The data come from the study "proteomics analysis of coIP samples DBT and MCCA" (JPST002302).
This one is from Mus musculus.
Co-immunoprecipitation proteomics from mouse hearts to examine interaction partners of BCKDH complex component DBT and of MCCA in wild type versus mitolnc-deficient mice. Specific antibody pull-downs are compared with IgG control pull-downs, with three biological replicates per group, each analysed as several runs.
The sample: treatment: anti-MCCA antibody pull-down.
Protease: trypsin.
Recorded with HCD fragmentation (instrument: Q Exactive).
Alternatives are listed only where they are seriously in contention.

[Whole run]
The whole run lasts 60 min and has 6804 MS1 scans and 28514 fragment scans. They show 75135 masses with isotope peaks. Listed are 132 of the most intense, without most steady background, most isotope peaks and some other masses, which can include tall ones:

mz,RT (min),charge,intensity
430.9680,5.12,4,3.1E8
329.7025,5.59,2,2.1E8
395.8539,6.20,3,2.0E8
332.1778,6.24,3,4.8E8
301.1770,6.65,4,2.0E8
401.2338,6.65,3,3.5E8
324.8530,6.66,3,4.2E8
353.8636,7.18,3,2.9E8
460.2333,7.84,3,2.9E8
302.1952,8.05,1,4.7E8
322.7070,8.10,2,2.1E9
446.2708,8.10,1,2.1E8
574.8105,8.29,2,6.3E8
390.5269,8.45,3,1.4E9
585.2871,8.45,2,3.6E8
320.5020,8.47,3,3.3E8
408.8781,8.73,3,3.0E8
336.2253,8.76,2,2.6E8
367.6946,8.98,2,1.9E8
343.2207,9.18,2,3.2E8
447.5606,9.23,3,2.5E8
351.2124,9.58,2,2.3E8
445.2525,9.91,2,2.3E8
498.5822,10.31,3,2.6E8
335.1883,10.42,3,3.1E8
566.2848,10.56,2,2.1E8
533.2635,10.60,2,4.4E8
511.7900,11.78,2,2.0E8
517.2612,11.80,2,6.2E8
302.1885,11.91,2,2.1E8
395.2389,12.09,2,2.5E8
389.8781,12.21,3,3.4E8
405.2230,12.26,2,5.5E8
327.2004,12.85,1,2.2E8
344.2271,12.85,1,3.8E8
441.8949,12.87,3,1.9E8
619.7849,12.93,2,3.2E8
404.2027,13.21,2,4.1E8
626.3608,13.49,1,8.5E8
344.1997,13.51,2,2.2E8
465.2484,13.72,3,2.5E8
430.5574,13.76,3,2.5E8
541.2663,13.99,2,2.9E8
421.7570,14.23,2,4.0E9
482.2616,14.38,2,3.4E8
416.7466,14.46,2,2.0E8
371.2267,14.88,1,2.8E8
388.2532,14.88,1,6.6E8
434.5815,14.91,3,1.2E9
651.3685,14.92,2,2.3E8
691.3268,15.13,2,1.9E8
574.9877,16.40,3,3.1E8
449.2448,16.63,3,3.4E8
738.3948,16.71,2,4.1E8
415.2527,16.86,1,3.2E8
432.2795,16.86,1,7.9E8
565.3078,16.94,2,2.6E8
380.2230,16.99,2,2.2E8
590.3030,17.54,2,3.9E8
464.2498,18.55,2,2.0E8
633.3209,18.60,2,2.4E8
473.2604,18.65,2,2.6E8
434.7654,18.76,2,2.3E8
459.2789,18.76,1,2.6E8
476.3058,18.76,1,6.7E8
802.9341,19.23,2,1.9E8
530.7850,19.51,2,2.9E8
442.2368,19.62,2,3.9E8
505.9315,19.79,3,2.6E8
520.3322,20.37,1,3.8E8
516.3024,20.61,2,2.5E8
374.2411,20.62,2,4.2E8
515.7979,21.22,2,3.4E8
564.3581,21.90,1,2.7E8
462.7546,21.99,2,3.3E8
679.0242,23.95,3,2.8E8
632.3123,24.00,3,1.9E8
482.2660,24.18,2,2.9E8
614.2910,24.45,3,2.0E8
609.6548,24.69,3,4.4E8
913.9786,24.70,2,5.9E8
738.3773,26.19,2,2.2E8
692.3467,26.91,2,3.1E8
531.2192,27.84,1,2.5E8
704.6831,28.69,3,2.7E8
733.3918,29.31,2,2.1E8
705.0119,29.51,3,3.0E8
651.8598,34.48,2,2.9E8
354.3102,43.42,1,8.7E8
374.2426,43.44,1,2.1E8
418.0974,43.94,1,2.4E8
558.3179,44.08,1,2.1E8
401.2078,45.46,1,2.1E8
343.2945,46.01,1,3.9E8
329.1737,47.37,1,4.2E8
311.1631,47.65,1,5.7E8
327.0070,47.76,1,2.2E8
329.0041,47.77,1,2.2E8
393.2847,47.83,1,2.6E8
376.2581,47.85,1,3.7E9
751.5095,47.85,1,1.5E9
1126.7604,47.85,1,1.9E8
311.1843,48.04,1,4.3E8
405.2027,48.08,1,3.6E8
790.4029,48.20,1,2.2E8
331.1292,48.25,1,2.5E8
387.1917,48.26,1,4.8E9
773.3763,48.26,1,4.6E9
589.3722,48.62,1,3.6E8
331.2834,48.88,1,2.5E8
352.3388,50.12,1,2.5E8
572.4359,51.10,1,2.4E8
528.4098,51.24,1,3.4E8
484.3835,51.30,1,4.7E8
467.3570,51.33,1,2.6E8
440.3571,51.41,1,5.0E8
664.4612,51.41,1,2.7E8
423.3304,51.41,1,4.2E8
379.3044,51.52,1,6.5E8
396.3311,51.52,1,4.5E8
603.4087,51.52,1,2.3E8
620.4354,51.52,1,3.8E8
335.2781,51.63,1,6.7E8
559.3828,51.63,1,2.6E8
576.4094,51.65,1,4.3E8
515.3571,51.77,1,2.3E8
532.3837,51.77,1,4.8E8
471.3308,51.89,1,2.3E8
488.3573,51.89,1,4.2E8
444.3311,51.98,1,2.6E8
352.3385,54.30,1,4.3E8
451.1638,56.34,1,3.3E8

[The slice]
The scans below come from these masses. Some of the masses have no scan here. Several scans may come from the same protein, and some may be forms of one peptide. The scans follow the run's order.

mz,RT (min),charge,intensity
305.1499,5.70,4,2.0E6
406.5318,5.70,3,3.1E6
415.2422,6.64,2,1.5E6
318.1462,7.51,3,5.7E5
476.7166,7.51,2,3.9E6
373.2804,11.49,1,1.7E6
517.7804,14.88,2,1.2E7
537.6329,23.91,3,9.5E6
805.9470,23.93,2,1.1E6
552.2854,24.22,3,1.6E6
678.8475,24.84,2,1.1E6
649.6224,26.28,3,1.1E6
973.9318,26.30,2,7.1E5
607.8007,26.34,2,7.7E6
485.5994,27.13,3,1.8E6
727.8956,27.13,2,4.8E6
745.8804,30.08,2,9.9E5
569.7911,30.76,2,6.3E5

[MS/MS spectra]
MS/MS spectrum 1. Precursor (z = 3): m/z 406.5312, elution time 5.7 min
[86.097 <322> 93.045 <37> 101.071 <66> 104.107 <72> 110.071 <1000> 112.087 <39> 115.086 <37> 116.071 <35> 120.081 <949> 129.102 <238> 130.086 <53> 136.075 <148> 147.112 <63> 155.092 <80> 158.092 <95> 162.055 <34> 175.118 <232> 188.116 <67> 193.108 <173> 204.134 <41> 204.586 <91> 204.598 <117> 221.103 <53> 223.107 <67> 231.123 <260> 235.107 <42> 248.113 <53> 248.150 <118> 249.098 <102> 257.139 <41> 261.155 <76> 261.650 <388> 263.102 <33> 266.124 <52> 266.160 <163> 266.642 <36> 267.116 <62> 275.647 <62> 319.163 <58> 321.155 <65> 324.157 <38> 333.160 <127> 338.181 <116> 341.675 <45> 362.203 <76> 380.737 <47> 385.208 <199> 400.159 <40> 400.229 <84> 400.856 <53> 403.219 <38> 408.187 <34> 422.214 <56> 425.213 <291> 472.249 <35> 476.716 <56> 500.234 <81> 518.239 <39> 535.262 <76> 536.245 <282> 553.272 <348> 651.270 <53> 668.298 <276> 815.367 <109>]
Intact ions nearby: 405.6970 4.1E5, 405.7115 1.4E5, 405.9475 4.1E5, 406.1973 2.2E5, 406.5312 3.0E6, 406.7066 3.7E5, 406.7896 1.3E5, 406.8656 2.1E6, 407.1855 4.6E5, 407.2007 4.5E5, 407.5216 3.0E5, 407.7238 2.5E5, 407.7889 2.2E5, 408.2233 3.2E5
Assignment: HKHFDQSYR (firm, 99%)
Source protein: Myomesin 2 (Myom2, Q14BI5)
Ion assignments: 175.12 (y1) | 338.18 (y2) | 425.21 (y3) | 553.27 (y4) | 668.30 (y5) | 815.37 (y6) | 408.19 (y6^2) | 476.72 (y7^2) | 266.16 (b2) | 403.22 (b3) | 275.65 (b4^2) | 333.16 (b5^2) | 158.09 (y1-NH3) | 321.16 (y2-NH3) | 204.60 (y3-NH3^2) | 535.26 (y4-H2O) | 536.25 (y4-NH3) | 651.27 (y5-NH3) | 248.15 (b2-H2O) | 385.21 (b3-H2O) | 193.11 (b3-H2O^2) | 266.64 (b4-H2O^2) | 324.16 (b5-H2O^2) | 400.86 (parent-NH3^3) | 235.11 (int. FD-CO) | 263.10 (int. FD) | 400.16 (int. HFD) | 101.07 (imm. Q) | 110.07 (imm. H) | 112.09 (imm. R-NH3) | 120.08 (imm. F) | 136.08 (imm. Y)

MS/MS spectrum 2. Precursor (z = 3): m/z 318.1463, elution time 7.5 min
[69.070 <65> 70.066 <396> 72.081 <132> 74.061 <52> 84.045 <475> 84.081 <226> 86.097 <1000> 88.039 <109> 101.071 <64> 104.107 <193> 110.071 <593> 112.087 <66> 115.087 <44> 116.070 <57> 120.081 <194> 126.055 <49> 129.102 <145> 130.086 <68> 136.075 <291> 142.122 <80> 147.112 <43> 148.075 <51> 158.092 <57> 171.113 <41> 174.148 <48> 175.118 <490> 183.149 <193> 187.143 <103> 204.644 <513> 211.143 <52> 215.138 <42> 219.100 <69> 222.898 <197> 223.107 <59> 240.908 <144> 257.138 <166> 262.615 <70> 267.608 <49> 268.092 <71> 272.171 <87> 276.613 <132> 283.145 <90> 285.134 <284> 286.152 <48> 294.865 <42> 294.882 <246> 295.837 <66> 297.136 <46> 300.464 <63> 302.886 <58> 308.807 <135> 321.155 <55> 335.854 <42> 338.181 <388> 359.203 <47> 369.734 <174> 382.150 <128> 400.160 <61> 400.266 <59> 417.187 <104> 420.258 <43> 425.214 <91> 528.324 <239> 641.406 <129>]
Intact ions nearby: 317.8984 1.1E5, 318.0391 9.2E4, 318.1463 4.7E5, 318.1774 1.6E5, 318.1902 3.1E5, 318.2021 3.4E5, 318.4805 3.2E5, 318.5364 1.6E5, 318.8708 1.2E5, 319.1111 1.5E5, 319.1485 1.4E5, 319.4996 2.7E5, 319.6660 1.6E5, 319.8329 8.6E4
Against scan 1, this peptide measures about 265.15 Da lighter. Recurring here: that scan's y1, y2 and y3.
Assignment: HFDQSYR (firm, 98%)
Source protein: Myomesin 2 (Myom2, Q14BI5)
Ion assignments: 175.12 (y1) | 338.18 (y2) | 425.21 (y3) | 285.13 (b2) | 400.16 (b3) | 158.09 (y1-NH3) | 321.16 (y2-NH3) | 382.15 (b3-H2O) | 257.14 (a2) | 84.05 (imm. Q-NH3) | 88.04 (imm. D) | 101.07 (imm. Q) | 110.07 (imm. H) | 112.09 (imm. R-NH3) | 120.08 (imm. F) | 136.08 (imm. Y)

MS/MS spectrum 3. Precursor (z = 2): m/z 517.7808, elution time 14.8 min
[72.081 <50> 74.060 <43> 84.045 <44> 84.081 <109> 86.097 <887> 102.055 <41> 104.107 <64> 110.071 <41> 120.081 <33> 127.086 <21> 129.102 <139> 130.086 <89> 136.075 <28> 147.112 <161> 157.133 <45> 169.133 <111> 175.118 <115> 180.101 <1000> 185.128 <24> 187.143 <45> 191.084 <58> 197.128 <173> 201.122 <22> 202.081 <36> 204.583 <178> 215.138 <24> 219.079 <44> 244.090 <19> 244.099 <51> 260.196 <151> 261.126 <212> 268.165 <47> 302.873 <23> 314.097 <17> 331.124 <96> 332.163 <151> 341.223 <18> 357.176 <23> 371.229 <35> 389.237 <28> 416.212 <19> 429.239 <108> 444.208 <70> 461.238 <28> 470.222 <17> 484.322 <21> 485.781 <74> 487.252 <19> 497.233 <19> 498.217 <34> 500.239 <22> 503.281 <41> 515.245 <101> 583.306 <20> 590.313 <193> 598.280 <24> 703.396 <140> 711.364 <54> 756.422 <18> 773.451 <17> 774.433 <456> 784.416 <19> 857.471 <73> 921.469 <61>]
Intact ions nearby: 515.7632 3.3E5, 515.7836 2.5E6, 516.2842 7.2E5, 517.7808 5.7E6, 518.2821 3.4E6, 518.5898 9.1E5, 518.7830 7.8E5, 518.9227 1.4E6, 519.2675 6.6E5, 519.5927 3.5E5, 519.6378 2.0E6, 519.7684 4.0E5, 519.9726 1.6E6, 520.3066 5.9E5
Assignment: LM[+15.9949]ALSNEIK (firm, 99%)
Source protein: Myomesin 2 (Myom2, Q14BI5)
Ion assignments: 147.11 (y1) | 260.20 (y2) | 389.24 (y3) | 503.28 (y4) | 590.31 (y5) | 703.40 (y6) | 774.43 (y7) | 921.47 (y8) | 461.24 (y8^2) | 261.13 (b2) | 332.16 (b3) | 129.10 (y1-H2O) | 130.09 (y1-NH3) | 371.23 (y3-H2O) | 756.42 (y7-H2O) | 857.47 (y8-CH4SO) | 429.24 (y8-CH4SO^2) | 197.13 (b2-CH4SO) | 268.17 (b3-CH4SO) | 711.36 (b7-CH4SO) | 485.78 (parent-CH4SO^2) | 157.13 (int. AL-CO) | 185.13 (int. AL) | 191.08 (int. M[+15.9949]A-CO) | 201.12 (int. LS) | 202.08 (int. SN) | 219.08 (int. M[+15.9949]A) | 244.09 (int. NE) | 331.12 (int. SNE) | 357.18 (int. NEI) | 444.21 (int. LSNE) | 84.05 (imm. E-H2O) | 84.08 (imm. K-NH3) | 86.10 (imm. L/I) | 102.06 (imm. E)

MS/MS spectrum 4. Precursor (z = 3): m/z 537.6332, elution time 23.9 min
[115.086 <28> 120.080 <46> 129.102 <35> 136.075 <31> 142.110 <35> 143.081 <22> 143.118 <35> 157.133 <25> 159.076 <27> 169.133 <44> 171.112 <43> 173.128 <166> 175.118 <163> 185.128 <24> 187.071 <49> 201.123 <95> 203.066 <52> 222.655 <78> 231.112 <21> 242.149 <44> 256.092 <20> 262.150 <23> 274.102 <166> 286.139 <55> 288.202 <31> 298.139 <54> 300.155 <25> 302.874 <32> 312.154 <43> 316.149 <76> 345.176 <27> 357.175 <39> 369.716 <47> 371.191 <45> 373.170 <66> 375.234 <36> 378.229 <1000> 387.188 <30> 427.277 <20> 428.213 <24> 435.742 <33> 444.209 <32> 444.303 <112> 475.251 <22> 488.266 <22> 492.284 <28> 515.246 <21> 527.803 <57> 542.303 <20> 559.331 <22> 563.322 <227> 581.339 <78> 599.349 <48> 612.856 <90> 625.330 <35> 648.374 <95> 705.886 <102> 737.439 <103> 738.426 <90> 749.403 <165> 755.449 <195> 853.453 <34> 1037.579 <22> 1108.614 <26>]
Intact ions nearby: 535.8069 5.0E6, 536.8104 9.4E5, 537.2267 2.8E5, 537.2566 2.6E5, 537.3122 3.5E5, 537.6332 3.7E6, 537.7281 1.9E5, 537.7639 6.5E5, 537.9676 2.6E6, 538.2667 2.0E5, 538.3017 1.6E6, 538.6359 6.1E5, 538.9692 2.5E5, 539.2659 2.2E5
Assignment: ISDAVAALDPVDLRR (firm, 99%)
Source protein: Myomesin 2 (Myom2, Q14BI5)
Ion assignments: 175.12 (y1) | 444.30 (y3) | 222.66 (y3^2) | 559.33 (y4) | 755.45 (y6) | 378.23 (y6^2) | 435.74 (y7^2) | 492.28 (y8^2) | 527.80 (y9^2) | 563.32 (y10^2) | 612.86 (y11^2) | 648.37 (y12^2) | 705.89 (y13^2) | 749.40 (y14^2) | 201.12 (b2) | 316.15 (b3) | 387.19 (b4) | 427.28 (y3-NH3) | 542.30 (y4-NH3) | 737.44 (y6-H2O) | 738.43 (y6-NH3) | 369.72 (y6-NH3^2) | 853.45 (y7-NH3) | 1037.58 (y9-NH3) | 1108.61 (y10-NH3) | 298.14 (b3-H2O) | 173.13 (a2) | 115.09 (int. AA-CO) | 143.08 (int. AA) | 143.12 (int. AV-CO) | 157.13 (int. AL-CO) | 159.08 (int. DA-CO) | 171.11 (int. AV) | 185.13 (int. AL) | 187.07 (int. DA) | 203.07 (int. SD) | 242.15 (int. AVA) | 256.09 (int. SDA-H2O) | 274.10 (int. SDA) | 286.14 (int. DAV) | 300.16 (int. ALD) | 312.15 (int. DPV) | 357.18 (int. DAVA) | 371.19 (int. AALD) | 373.17 (int. SDAV) | 581.34 (int. PVDLR)

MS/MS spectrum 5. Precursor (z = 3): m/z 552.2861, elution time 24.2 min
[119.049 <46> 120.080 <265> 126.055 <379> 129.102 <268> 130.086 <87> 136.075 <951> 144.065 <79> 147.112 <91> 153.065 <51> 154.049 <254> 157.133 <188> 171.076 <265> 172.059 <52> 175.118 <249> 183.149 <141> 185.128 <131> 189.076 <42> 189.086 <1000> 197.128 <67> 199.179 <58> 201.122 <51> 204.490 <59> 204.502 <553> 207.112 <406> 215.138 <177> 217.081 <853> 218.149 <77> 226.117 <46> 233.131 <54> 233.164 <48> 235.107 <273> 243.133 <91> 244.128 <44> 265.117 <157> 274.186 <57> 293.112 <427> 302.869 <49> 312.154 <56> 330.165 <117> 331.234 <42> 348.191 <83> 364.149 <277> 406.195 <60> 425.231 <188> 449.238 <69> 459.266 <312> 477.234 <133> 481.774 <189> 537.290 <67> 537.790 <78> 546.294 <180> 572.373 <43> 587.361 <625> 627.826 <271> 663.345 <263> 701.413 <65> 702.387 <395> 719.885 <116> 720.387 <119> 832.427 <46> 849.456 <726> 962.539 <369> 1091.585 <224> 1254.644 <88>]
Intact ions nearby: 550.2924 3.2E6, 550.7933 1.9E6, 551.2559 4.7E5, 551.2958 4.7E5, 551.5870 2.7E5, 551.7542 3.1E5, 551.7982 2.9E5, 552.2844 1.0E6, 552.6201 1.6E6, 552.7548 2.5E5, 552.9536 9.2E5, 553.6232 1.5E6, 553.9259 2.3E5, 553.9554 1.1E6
Assignment: SELAYEIFDKGQVR (firm, 99%)
Source protein: Myomesin 2 (Myom2, Q14BI5)
Ion assignments: 175.12 (y1) | 274.19 (y2) | 459.27 (y4) | 587.36 (y5) | 702.39 (y6) | 849.46 (y7) | 425.23 (y7^2) | 962.54 (y8) | 481.77 (y8^2) | 1091.59 (y9) | 546.29 (y9^2) | 1254.64 (y10) | 627.83 (y10^2) | 663.35 (y11^2) | 719.89 (y12^2) | 217.08 (b2) | 330.17 (b3) | 832.43 (y7-NH3) | 537.29 (y9-H2O^2) | 312.15 (b3-H2O) | 189.09 (a2) | 157.13 (int. LA-CO) | 185.13 (int. LA) | 207.11 (int. AY-CO) | 215.14 (int. EL-CO) | 235.11 (int. AY) | 243.13 (int. EL) | 244.13 (int. DK) | 265.12 (int. YE-CO) | 293.11 (int. YE) | 348.19 (int. LAY) | 364.15 (int. AYE) | 406.20 (int. YEI) | 477.23 (int. ELAY) | 120.08 (imm. F) | 136.08 (imm. Y) | 537.79 (y9-H2O^2 13C) | 720.39 (y12^2 13C)

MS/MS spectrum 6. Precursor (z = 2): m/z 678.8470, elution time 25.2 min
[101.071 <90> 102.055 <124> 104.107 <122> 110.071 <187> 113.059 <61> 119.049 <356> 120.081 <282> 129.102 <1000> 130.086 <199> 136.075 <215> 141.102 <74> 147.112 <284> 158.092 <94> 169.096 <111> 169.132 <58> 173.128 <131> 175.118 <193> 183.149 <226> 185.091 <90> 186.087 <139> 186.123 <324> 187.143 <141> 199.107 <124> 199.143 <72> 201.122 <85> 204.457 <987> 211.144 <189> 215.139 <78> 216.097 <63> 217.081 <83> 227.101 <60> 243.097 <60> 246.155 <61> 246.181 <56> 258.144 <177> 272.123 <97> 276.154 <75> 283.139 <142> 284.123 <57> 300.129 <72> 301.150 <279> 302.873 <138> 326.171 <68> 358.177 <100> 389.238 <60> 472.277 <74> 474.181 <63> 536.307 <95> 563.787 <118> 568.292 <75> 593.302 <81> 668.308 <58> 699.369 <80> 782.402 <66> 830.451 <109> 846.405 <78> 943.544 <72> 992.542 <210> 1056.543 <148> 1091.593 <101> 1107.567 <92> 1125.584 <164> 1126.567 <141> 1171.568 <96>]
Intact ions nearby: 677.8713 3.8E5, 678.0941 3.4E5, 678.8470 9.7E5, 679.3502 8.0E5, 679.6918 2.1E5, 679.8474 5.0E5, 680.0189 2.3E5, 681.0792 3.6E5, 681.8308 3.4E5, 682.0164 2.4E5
Assignment: GKDPLM[+15.9949]YFIEK (firm, 99%)
Source protein: Myomesin 2 (Myom2, Q14BI5)
Ion assignments: 147.11 (y1) | 276.15 (y2) | 389.24 (y3) | 536.31 (y4) | 699.37 (y5) | 846.41 (y6) | 1056.54 (y8) | 1171.57 (y9) | 186.12 (b2) | 301.15 (b3) | 129.10 (y1-H2O) | 130.09 (y1-NH3) | 258.14 (y2-H2O) | 782.40 (y6-CH4SO) | 992.54 (y8-CH4SO) | 1107.57 (y9-CH4SO) | 169.10 (b2-NH3) | 283.14 (b3-H2O) | 284.12 (b3-NH3) | 326.17 (int. DPL) | 358.18 (int. PLM[+15.9949]) | 668.31 (int. PLM[+15.9949]YF) | 102.06 (imm. E) | 120.08 (imm. F) | 136.08 (imm. Y)

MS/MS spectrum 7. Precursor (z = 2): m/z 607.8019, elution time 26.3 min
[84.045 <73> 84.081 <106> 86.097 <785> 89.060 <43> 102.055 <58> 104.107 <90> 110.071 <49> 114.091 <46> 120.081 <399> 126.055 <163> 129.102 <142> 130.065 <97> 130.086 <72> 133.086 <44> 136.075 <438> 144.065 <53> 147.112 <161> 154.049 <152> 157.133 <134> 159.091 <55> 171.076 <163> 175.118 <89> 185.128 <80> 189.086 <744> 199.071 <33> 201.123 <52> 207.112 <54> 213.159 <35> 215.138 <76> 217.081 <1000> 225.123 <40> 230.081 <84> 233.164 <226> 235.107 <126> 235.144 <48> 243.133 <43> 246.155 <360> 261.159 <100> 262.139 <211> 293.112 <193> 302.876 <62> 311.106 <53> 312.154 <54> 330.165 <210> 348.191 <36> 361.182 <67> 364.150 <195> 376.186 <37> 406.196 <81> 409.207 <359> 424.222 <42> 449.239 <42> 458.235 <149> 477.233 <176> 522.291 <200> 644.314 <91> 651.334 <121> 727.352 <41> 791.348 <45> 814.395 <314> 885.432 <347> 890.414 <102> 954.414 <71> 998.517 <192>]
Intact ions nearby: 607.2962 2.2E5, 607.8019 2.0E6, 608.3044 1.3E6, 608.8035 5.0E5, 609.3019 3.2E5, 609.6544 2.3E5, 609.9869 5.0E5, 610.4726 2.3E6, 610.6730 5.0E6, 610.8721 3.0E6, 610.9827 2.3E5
Compared with scan 5, this peptide measures about 440.25 Da lighter. Recurring here: scan 5's b2 and b3. Shifted by that mass: scan 5's y5 to 147.11 (y1 here), y6 to 262.14 (y2 here), y7 to 409.21 (y3 here), y8 to 522.29 (y4 here), y9 to 651.33 (y5 here).
Assignment: SELAYEIFDK (firm, 99%)
Source protein: Myomesin 2 (Myom2, Q14BI5)
Ion assignments: 147.11 (y1) | 262.14 (y2) | 409.21 (y3) | 522.29 (y4) | 651.33 (y5) | 814.40 (y6) | 885.43 (y7) | 998.52 (y8) | 217.08 (b2) | 330.17 (b3) | 129.10 (y1-H2O) | 130.09 (y1-NH3) | 199.07 (b2-H2O) | 312.15 (b3-H2O) | 189.09 (a2) | 157.13 (int. LA-CO) | 185.13 (int. LA) | 207.11 (int. AY-CO) | 215.14 (int. EL-CO) | 225.12 (int. EL-H2O) | 233.16 (int. IF-CO) | 235.11 (int. AY) | 243.13 (int. EL) | 261.16 (int. IF) | 293.11 (int. YE) | 348.19 (int. LAY) | 364.15 (int. AYE) | 376.19 (int. IFD) | 406.20 (int. YEI) | 477.23 (int. ELAY) | 84.05 (imm. E-H2O) | 84.08 (imm. K-NH3) | 86.10 (imm. L/I) | 102.06 (imm. E) | 120.08 (imm. F) | 136.08 (imm. Y)

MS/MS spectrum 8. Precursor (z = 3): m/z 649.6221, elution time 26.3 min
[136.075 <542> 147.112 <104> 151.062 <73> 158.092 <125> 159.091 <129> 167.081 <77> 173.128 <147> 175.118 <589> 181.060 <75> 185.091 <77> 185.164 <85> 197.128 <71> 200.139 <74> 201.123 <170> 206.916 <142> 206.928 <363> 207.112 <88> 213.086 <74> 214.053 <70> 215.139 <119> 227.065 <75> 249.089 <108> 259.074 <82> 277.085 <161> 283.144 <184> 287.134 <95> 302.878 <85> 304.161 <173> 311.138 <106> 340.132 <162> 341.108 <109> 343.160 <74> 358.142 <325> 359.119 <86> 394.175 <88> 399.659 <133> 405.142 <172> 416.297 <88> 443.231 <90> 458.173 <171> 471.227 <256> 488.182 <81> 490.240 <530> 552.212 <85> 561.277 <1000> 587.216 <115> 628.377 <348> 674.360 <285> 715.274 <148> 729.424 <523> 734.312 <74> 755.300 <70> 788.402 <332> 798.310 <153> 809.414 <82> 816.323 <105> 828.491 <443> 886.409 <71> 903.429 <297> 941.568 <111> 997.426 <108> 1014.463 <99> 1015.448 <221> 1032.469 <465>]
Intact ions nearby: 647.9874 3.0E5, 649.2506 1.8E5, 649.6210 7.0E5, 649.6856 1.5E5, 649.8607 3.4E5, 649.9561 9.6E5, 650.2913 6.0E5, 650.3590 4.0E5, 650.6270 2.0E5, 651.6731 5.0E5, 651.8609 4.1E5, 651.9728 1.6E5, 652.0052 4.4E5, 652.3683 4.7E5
Assignment: YFM[+15.9949]EQTVEDNLAWER (firm, 99%)
Source protein: Myomesin 2 (Myom2, Q14BI5)
Ion assignments: 175.12 (y1) | 304.16 (y2) | 490.24 (y3) | 561.28 (y4) | 674.36 (y5) | 788.40 (y6) | 903.43 (y7) | 1032.47 (y8) | 311.14 (b2) | 458.17 (b3) | 587.22 (b4) | 715.27 (b5) | 816.32 (b6) | 158.09 (y1-NH3) | 287.13 (y2-NH3) | 886.41 (y7-NH3) | 1014.46 (y8-H2O) | 1015.45 (y8-NH3) | 394.18 (b3-CH4SO) | 798.31 (b6-H2O) | 283.14 (a2) | 173.13 (int. TV-CO) | 201.12 (int. TV) | 249.09 (int. M[+15.9949]E-CO) | 259.07 (int. M[+15.9949]E-H2O) | 277.09 (int. M[+15.9949]E) | 341.11 (int. EDN-H2O) | 343.16 (int. DNL) | 359.12 (int. EDN) | 405.14 (int. M[+15.9949]EQ) | 552.21 (int. FM[+15.9949]EQ) | 136.08 (imm. Y) | 159.09 (imm. W)

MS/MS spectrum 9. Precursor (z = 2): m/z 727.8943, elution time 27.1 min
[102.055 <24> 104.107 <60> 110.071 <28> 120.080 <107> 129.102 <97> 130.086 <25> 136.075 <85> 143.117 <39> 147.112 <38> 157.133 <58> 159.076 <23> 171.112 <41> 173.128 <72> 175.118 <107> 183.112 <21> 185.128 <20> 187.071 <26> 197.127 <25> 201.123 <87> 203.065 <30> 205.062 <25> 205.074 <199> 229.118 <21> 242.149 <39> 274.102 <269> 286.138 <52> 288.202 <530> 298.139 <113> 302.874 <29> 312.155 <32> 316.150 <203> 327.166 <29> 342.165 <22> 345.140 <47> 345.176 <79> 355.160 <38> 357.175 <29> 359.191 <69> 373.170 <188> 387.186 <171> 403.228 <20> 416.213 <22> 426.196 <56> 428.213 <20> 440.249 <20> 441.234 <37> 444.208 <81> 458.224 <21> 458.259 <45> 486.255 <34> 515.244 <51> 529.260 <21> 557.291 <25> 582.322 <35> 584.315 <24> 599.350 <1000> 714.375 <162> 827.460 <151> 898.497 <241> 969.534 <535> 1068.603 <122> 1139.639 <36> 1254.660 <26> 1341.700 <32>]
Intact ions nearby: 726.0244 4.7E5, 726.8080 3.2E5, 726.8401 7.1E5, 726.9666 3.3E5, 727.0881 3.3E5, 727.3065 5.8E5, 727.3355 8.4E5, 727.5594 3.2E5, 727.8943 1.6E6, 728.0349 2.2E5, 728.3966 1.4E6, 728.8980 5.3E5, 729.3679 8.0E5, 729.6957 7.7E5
Against scan 4, the neutral mass is about 156.10 Da lighter. The peaks in common include scan 4's b2, b3, b4 and y1. Moved by the same mass: that scan's y3 to 288.20 (y2 here), y4 to 403.23 (y3 here), y6 to 599.35 (y5 here).
Assignment: ISDAVAALDPVDLR (firm, 99%)
Source protein: Myomesin 2 (Myom2, Q14BI5)
Ion assignments: 175.12 (y1) | 288.20 (y2) | 403.23 (y3) | 599.35 (y5) | 714.38 (y6) | 827.46 (y7) | 898.50 (y8) | 969.53 (y9) | 1068.60 (y10) | 1139.64 (y11) | 1254.66 (y12) | 1341.70 (y13) | 201.12 (b2) | 316.15 (b3) | 387.19 (b4) | 486.26 (b5) | 557.29 (b6) | 582.32 (y5-NH3) | 441.23 (y8-NH3^2) | 183.11 (b2-H2O) | 298.14 (b3-H2O) | 173.13 (a2) | 359.19 (a4) | 458.26 (a5) | 143.12 (int. AV-CO) | 157.13 (int. AL-CO) | 159.08 (int. DA-CO) | 171.11 (int. AV) | 185.13 (int. AL) | 187.07 (int. DA) | 197.13 (int. PV) | 203.07 (int. SD) | 229.12 (int. LD) | 242.15 (int. AVA) | 274.10 (int. SDA) | 286.14 (int. DAV) | 312.16 (int. DPV) | 357.18 (int. DAVA) | 373.17 (int. SDAV)

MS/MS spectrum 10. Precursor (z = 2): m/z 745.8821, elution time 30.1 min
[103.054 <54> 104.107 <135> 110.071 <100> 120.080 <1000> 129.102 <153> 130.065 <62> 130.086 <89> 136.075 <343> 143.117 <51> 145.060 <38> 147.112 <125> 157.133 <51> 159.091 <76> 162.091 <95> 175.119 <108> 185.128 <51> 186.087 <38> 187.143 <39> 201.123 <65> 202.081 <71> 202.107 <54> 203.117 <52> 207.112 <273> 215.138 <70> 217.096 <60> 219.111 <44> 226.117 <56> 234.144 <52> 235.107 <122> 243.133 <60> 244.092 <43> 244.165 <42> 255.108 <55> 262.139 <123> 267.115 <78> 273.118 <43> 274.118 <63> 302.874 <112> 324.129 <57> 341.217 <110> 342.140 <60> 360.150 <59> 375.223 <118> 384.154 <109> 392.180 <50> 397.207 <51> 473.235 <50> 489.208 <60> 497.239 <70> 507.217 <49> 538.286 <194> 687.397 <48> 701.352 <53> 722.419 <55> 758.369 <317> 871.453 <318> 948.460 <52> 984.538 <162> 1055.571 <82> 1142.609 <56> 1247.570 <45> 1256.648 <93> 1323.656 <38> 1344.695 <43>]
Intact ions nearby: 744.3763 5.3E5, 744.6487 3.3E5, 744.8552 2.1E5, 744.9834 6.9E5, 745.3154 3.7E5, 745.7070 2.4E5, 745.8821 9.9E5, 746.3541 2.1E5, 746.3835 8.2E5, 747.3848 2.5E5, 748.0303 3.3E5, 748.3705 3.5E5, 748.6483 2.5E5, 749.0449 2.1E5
Assignment: FSGGSAIIGYYLDK (firm, 99%)
Source protein: Myomesin 2 (Myom2, Q14BI5)
Ion assignments: 147.11 (y1) | 262.14 (y2) | 375.22 (y3) | 538.29 (y4) | 701.35 (y5) | 758.37 (y6) | 871.45 (y7) | 984.54 (y8) | 1055.57 (y9) | 1142.61 (y10) | 1256.65 (y12) | 235.11 (b2) | 507.22 (b6) | 129.10 (y1-H2O) | 130.09 (y1-NH3) | 217.10 (b2-H2O) | 274.12 (b3-H2O) | 489.21 (b6-H2O) | 207.11 (a2) | 145.06 (int. SG) | 157.13 (int. AI-CO) | 185.13 (int. AI) | 202.08 (int. SGG) | 273.12 (int. GGSA) | 384.15 (int. GYY) | 392.18 (int. YLD) | 497.24 (int. IGYY) | 120.08 (imm. F) | 136.08 (imm. Y)

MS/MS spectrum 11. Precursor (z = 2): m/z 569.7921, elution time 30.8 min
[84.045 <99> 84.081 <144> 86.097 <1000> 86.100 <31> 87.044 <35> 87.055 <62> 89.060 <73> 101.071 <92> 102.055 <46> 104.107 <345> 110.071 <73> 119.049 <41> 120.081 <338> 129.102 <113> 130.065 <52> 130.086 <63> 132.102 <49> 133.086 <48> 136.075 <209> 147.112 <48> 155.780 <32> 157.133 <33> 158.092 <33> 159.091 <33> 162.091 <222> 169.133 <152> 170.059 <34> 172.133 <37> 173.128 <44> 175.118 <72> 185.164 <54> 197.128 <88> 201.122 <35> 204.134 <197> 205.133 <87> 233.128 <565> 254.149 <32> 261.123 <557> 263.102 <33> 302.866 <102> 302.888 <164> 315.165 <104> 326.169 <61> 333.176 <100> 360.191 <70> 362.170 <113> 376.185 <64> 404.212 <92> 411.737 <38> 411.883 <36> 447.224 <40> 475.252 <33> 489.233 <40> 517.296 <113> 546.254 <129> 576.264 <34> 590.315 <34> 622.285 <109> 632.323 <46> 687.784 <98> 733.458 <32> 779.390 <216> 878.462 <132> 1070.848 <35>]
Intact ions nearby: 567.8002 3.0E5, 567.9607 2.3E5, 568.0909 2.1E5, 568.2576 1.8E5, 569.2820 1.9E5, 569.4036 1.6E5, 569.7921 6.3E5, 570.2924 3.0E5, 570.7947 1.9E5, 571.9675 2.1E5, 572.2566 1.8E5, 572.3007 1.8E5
Assignment: [+26.0157]-YAVFDLAEGK (good, 85%); or another sequence or form (speculative, 15%)
Source protein: Myomesin 2 (Myom2, Q14BI5)
Ion assignments: 147.11 (y1) | 204.13 (y2) | 333.18 (y3) | 404.21 (y4) | 517.30 (y5) | 632.32 (y6) | 779.39 (y7) | 878.46 (y8) | 475.25 (y9^2) | 261.12 (b2) | 360.19 (b3) | 622.29 (b5) | 129.10 (y1-H2O) | 130.09 (y1-NH3) | 315.17 (y3-H2O) | 162.09 (a1) | 233.13 (a2) | 263.10 (int. FD) | 362.17 (int. VFD) | 376.19 (int. FDL) | 447.22 (int. FDLA) | 84.05 (imm. E-H2O) | 84.08 (imm. K-NH3) | 86.10 (imm. L/I) | 102.06 (imm. E) | 120.08 (imm. F) | 136.08 (imm. Y)

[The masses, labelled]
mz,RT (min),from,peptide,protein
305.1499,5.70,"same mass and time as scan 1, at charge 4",HKHFDQSYR,Myom2
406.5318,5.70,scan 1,HKHFDQSYR,Myom2
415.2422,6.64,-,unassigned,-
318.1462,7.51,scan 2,HFDQSYR,Myom2
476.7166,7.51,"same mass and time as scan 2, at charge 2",HFDQSYR,Myom2
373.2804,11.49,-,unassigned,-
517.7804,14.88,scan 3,LM[+15.9949]ALSNEIK,Myom2
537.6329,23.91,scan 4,ISDAVAALDPVDLRR,Myom2
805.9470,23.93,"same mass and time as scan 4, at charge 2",ISDAVAALDPVDLRR,Myom2
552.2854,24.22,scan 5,SELAYEIFDKGQVR,Myom2
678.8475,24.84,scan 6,GKDPLM[+15.9949]YFIEK,Myom2
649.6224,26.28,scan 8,YFM[+15.9949]EQTVEDNLAWER,Myom2
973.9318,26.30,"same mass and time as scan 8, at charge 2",YFM[+15.9949]EQTVEDNLAWER,Myom2
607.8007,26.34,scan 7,SELAYEIFDK,Myom2
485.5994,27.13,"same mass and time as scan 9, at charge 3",ISDAVAALDPVDLR,Myom2
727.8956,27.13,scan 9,ISDAVAALDPVDLR,Myom2
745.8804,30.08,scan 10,FSGGSAIIGYYLDK,Myom2
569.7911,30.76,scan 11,[+26.0157]-YAVFDLAEGK,Myom2

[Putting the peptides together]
- Scans 1, 2, 3, 4, 5, 6, 7, 8, 9, 10 and 11: 11 peptides of Myomesin 2 (Myom2, Q14BI5). These scans cover residues 13-21, 129-143, 471-485, 538-548, 570-579, 736-749, 1004-1012 and 1020-1033 of its 1463 residues.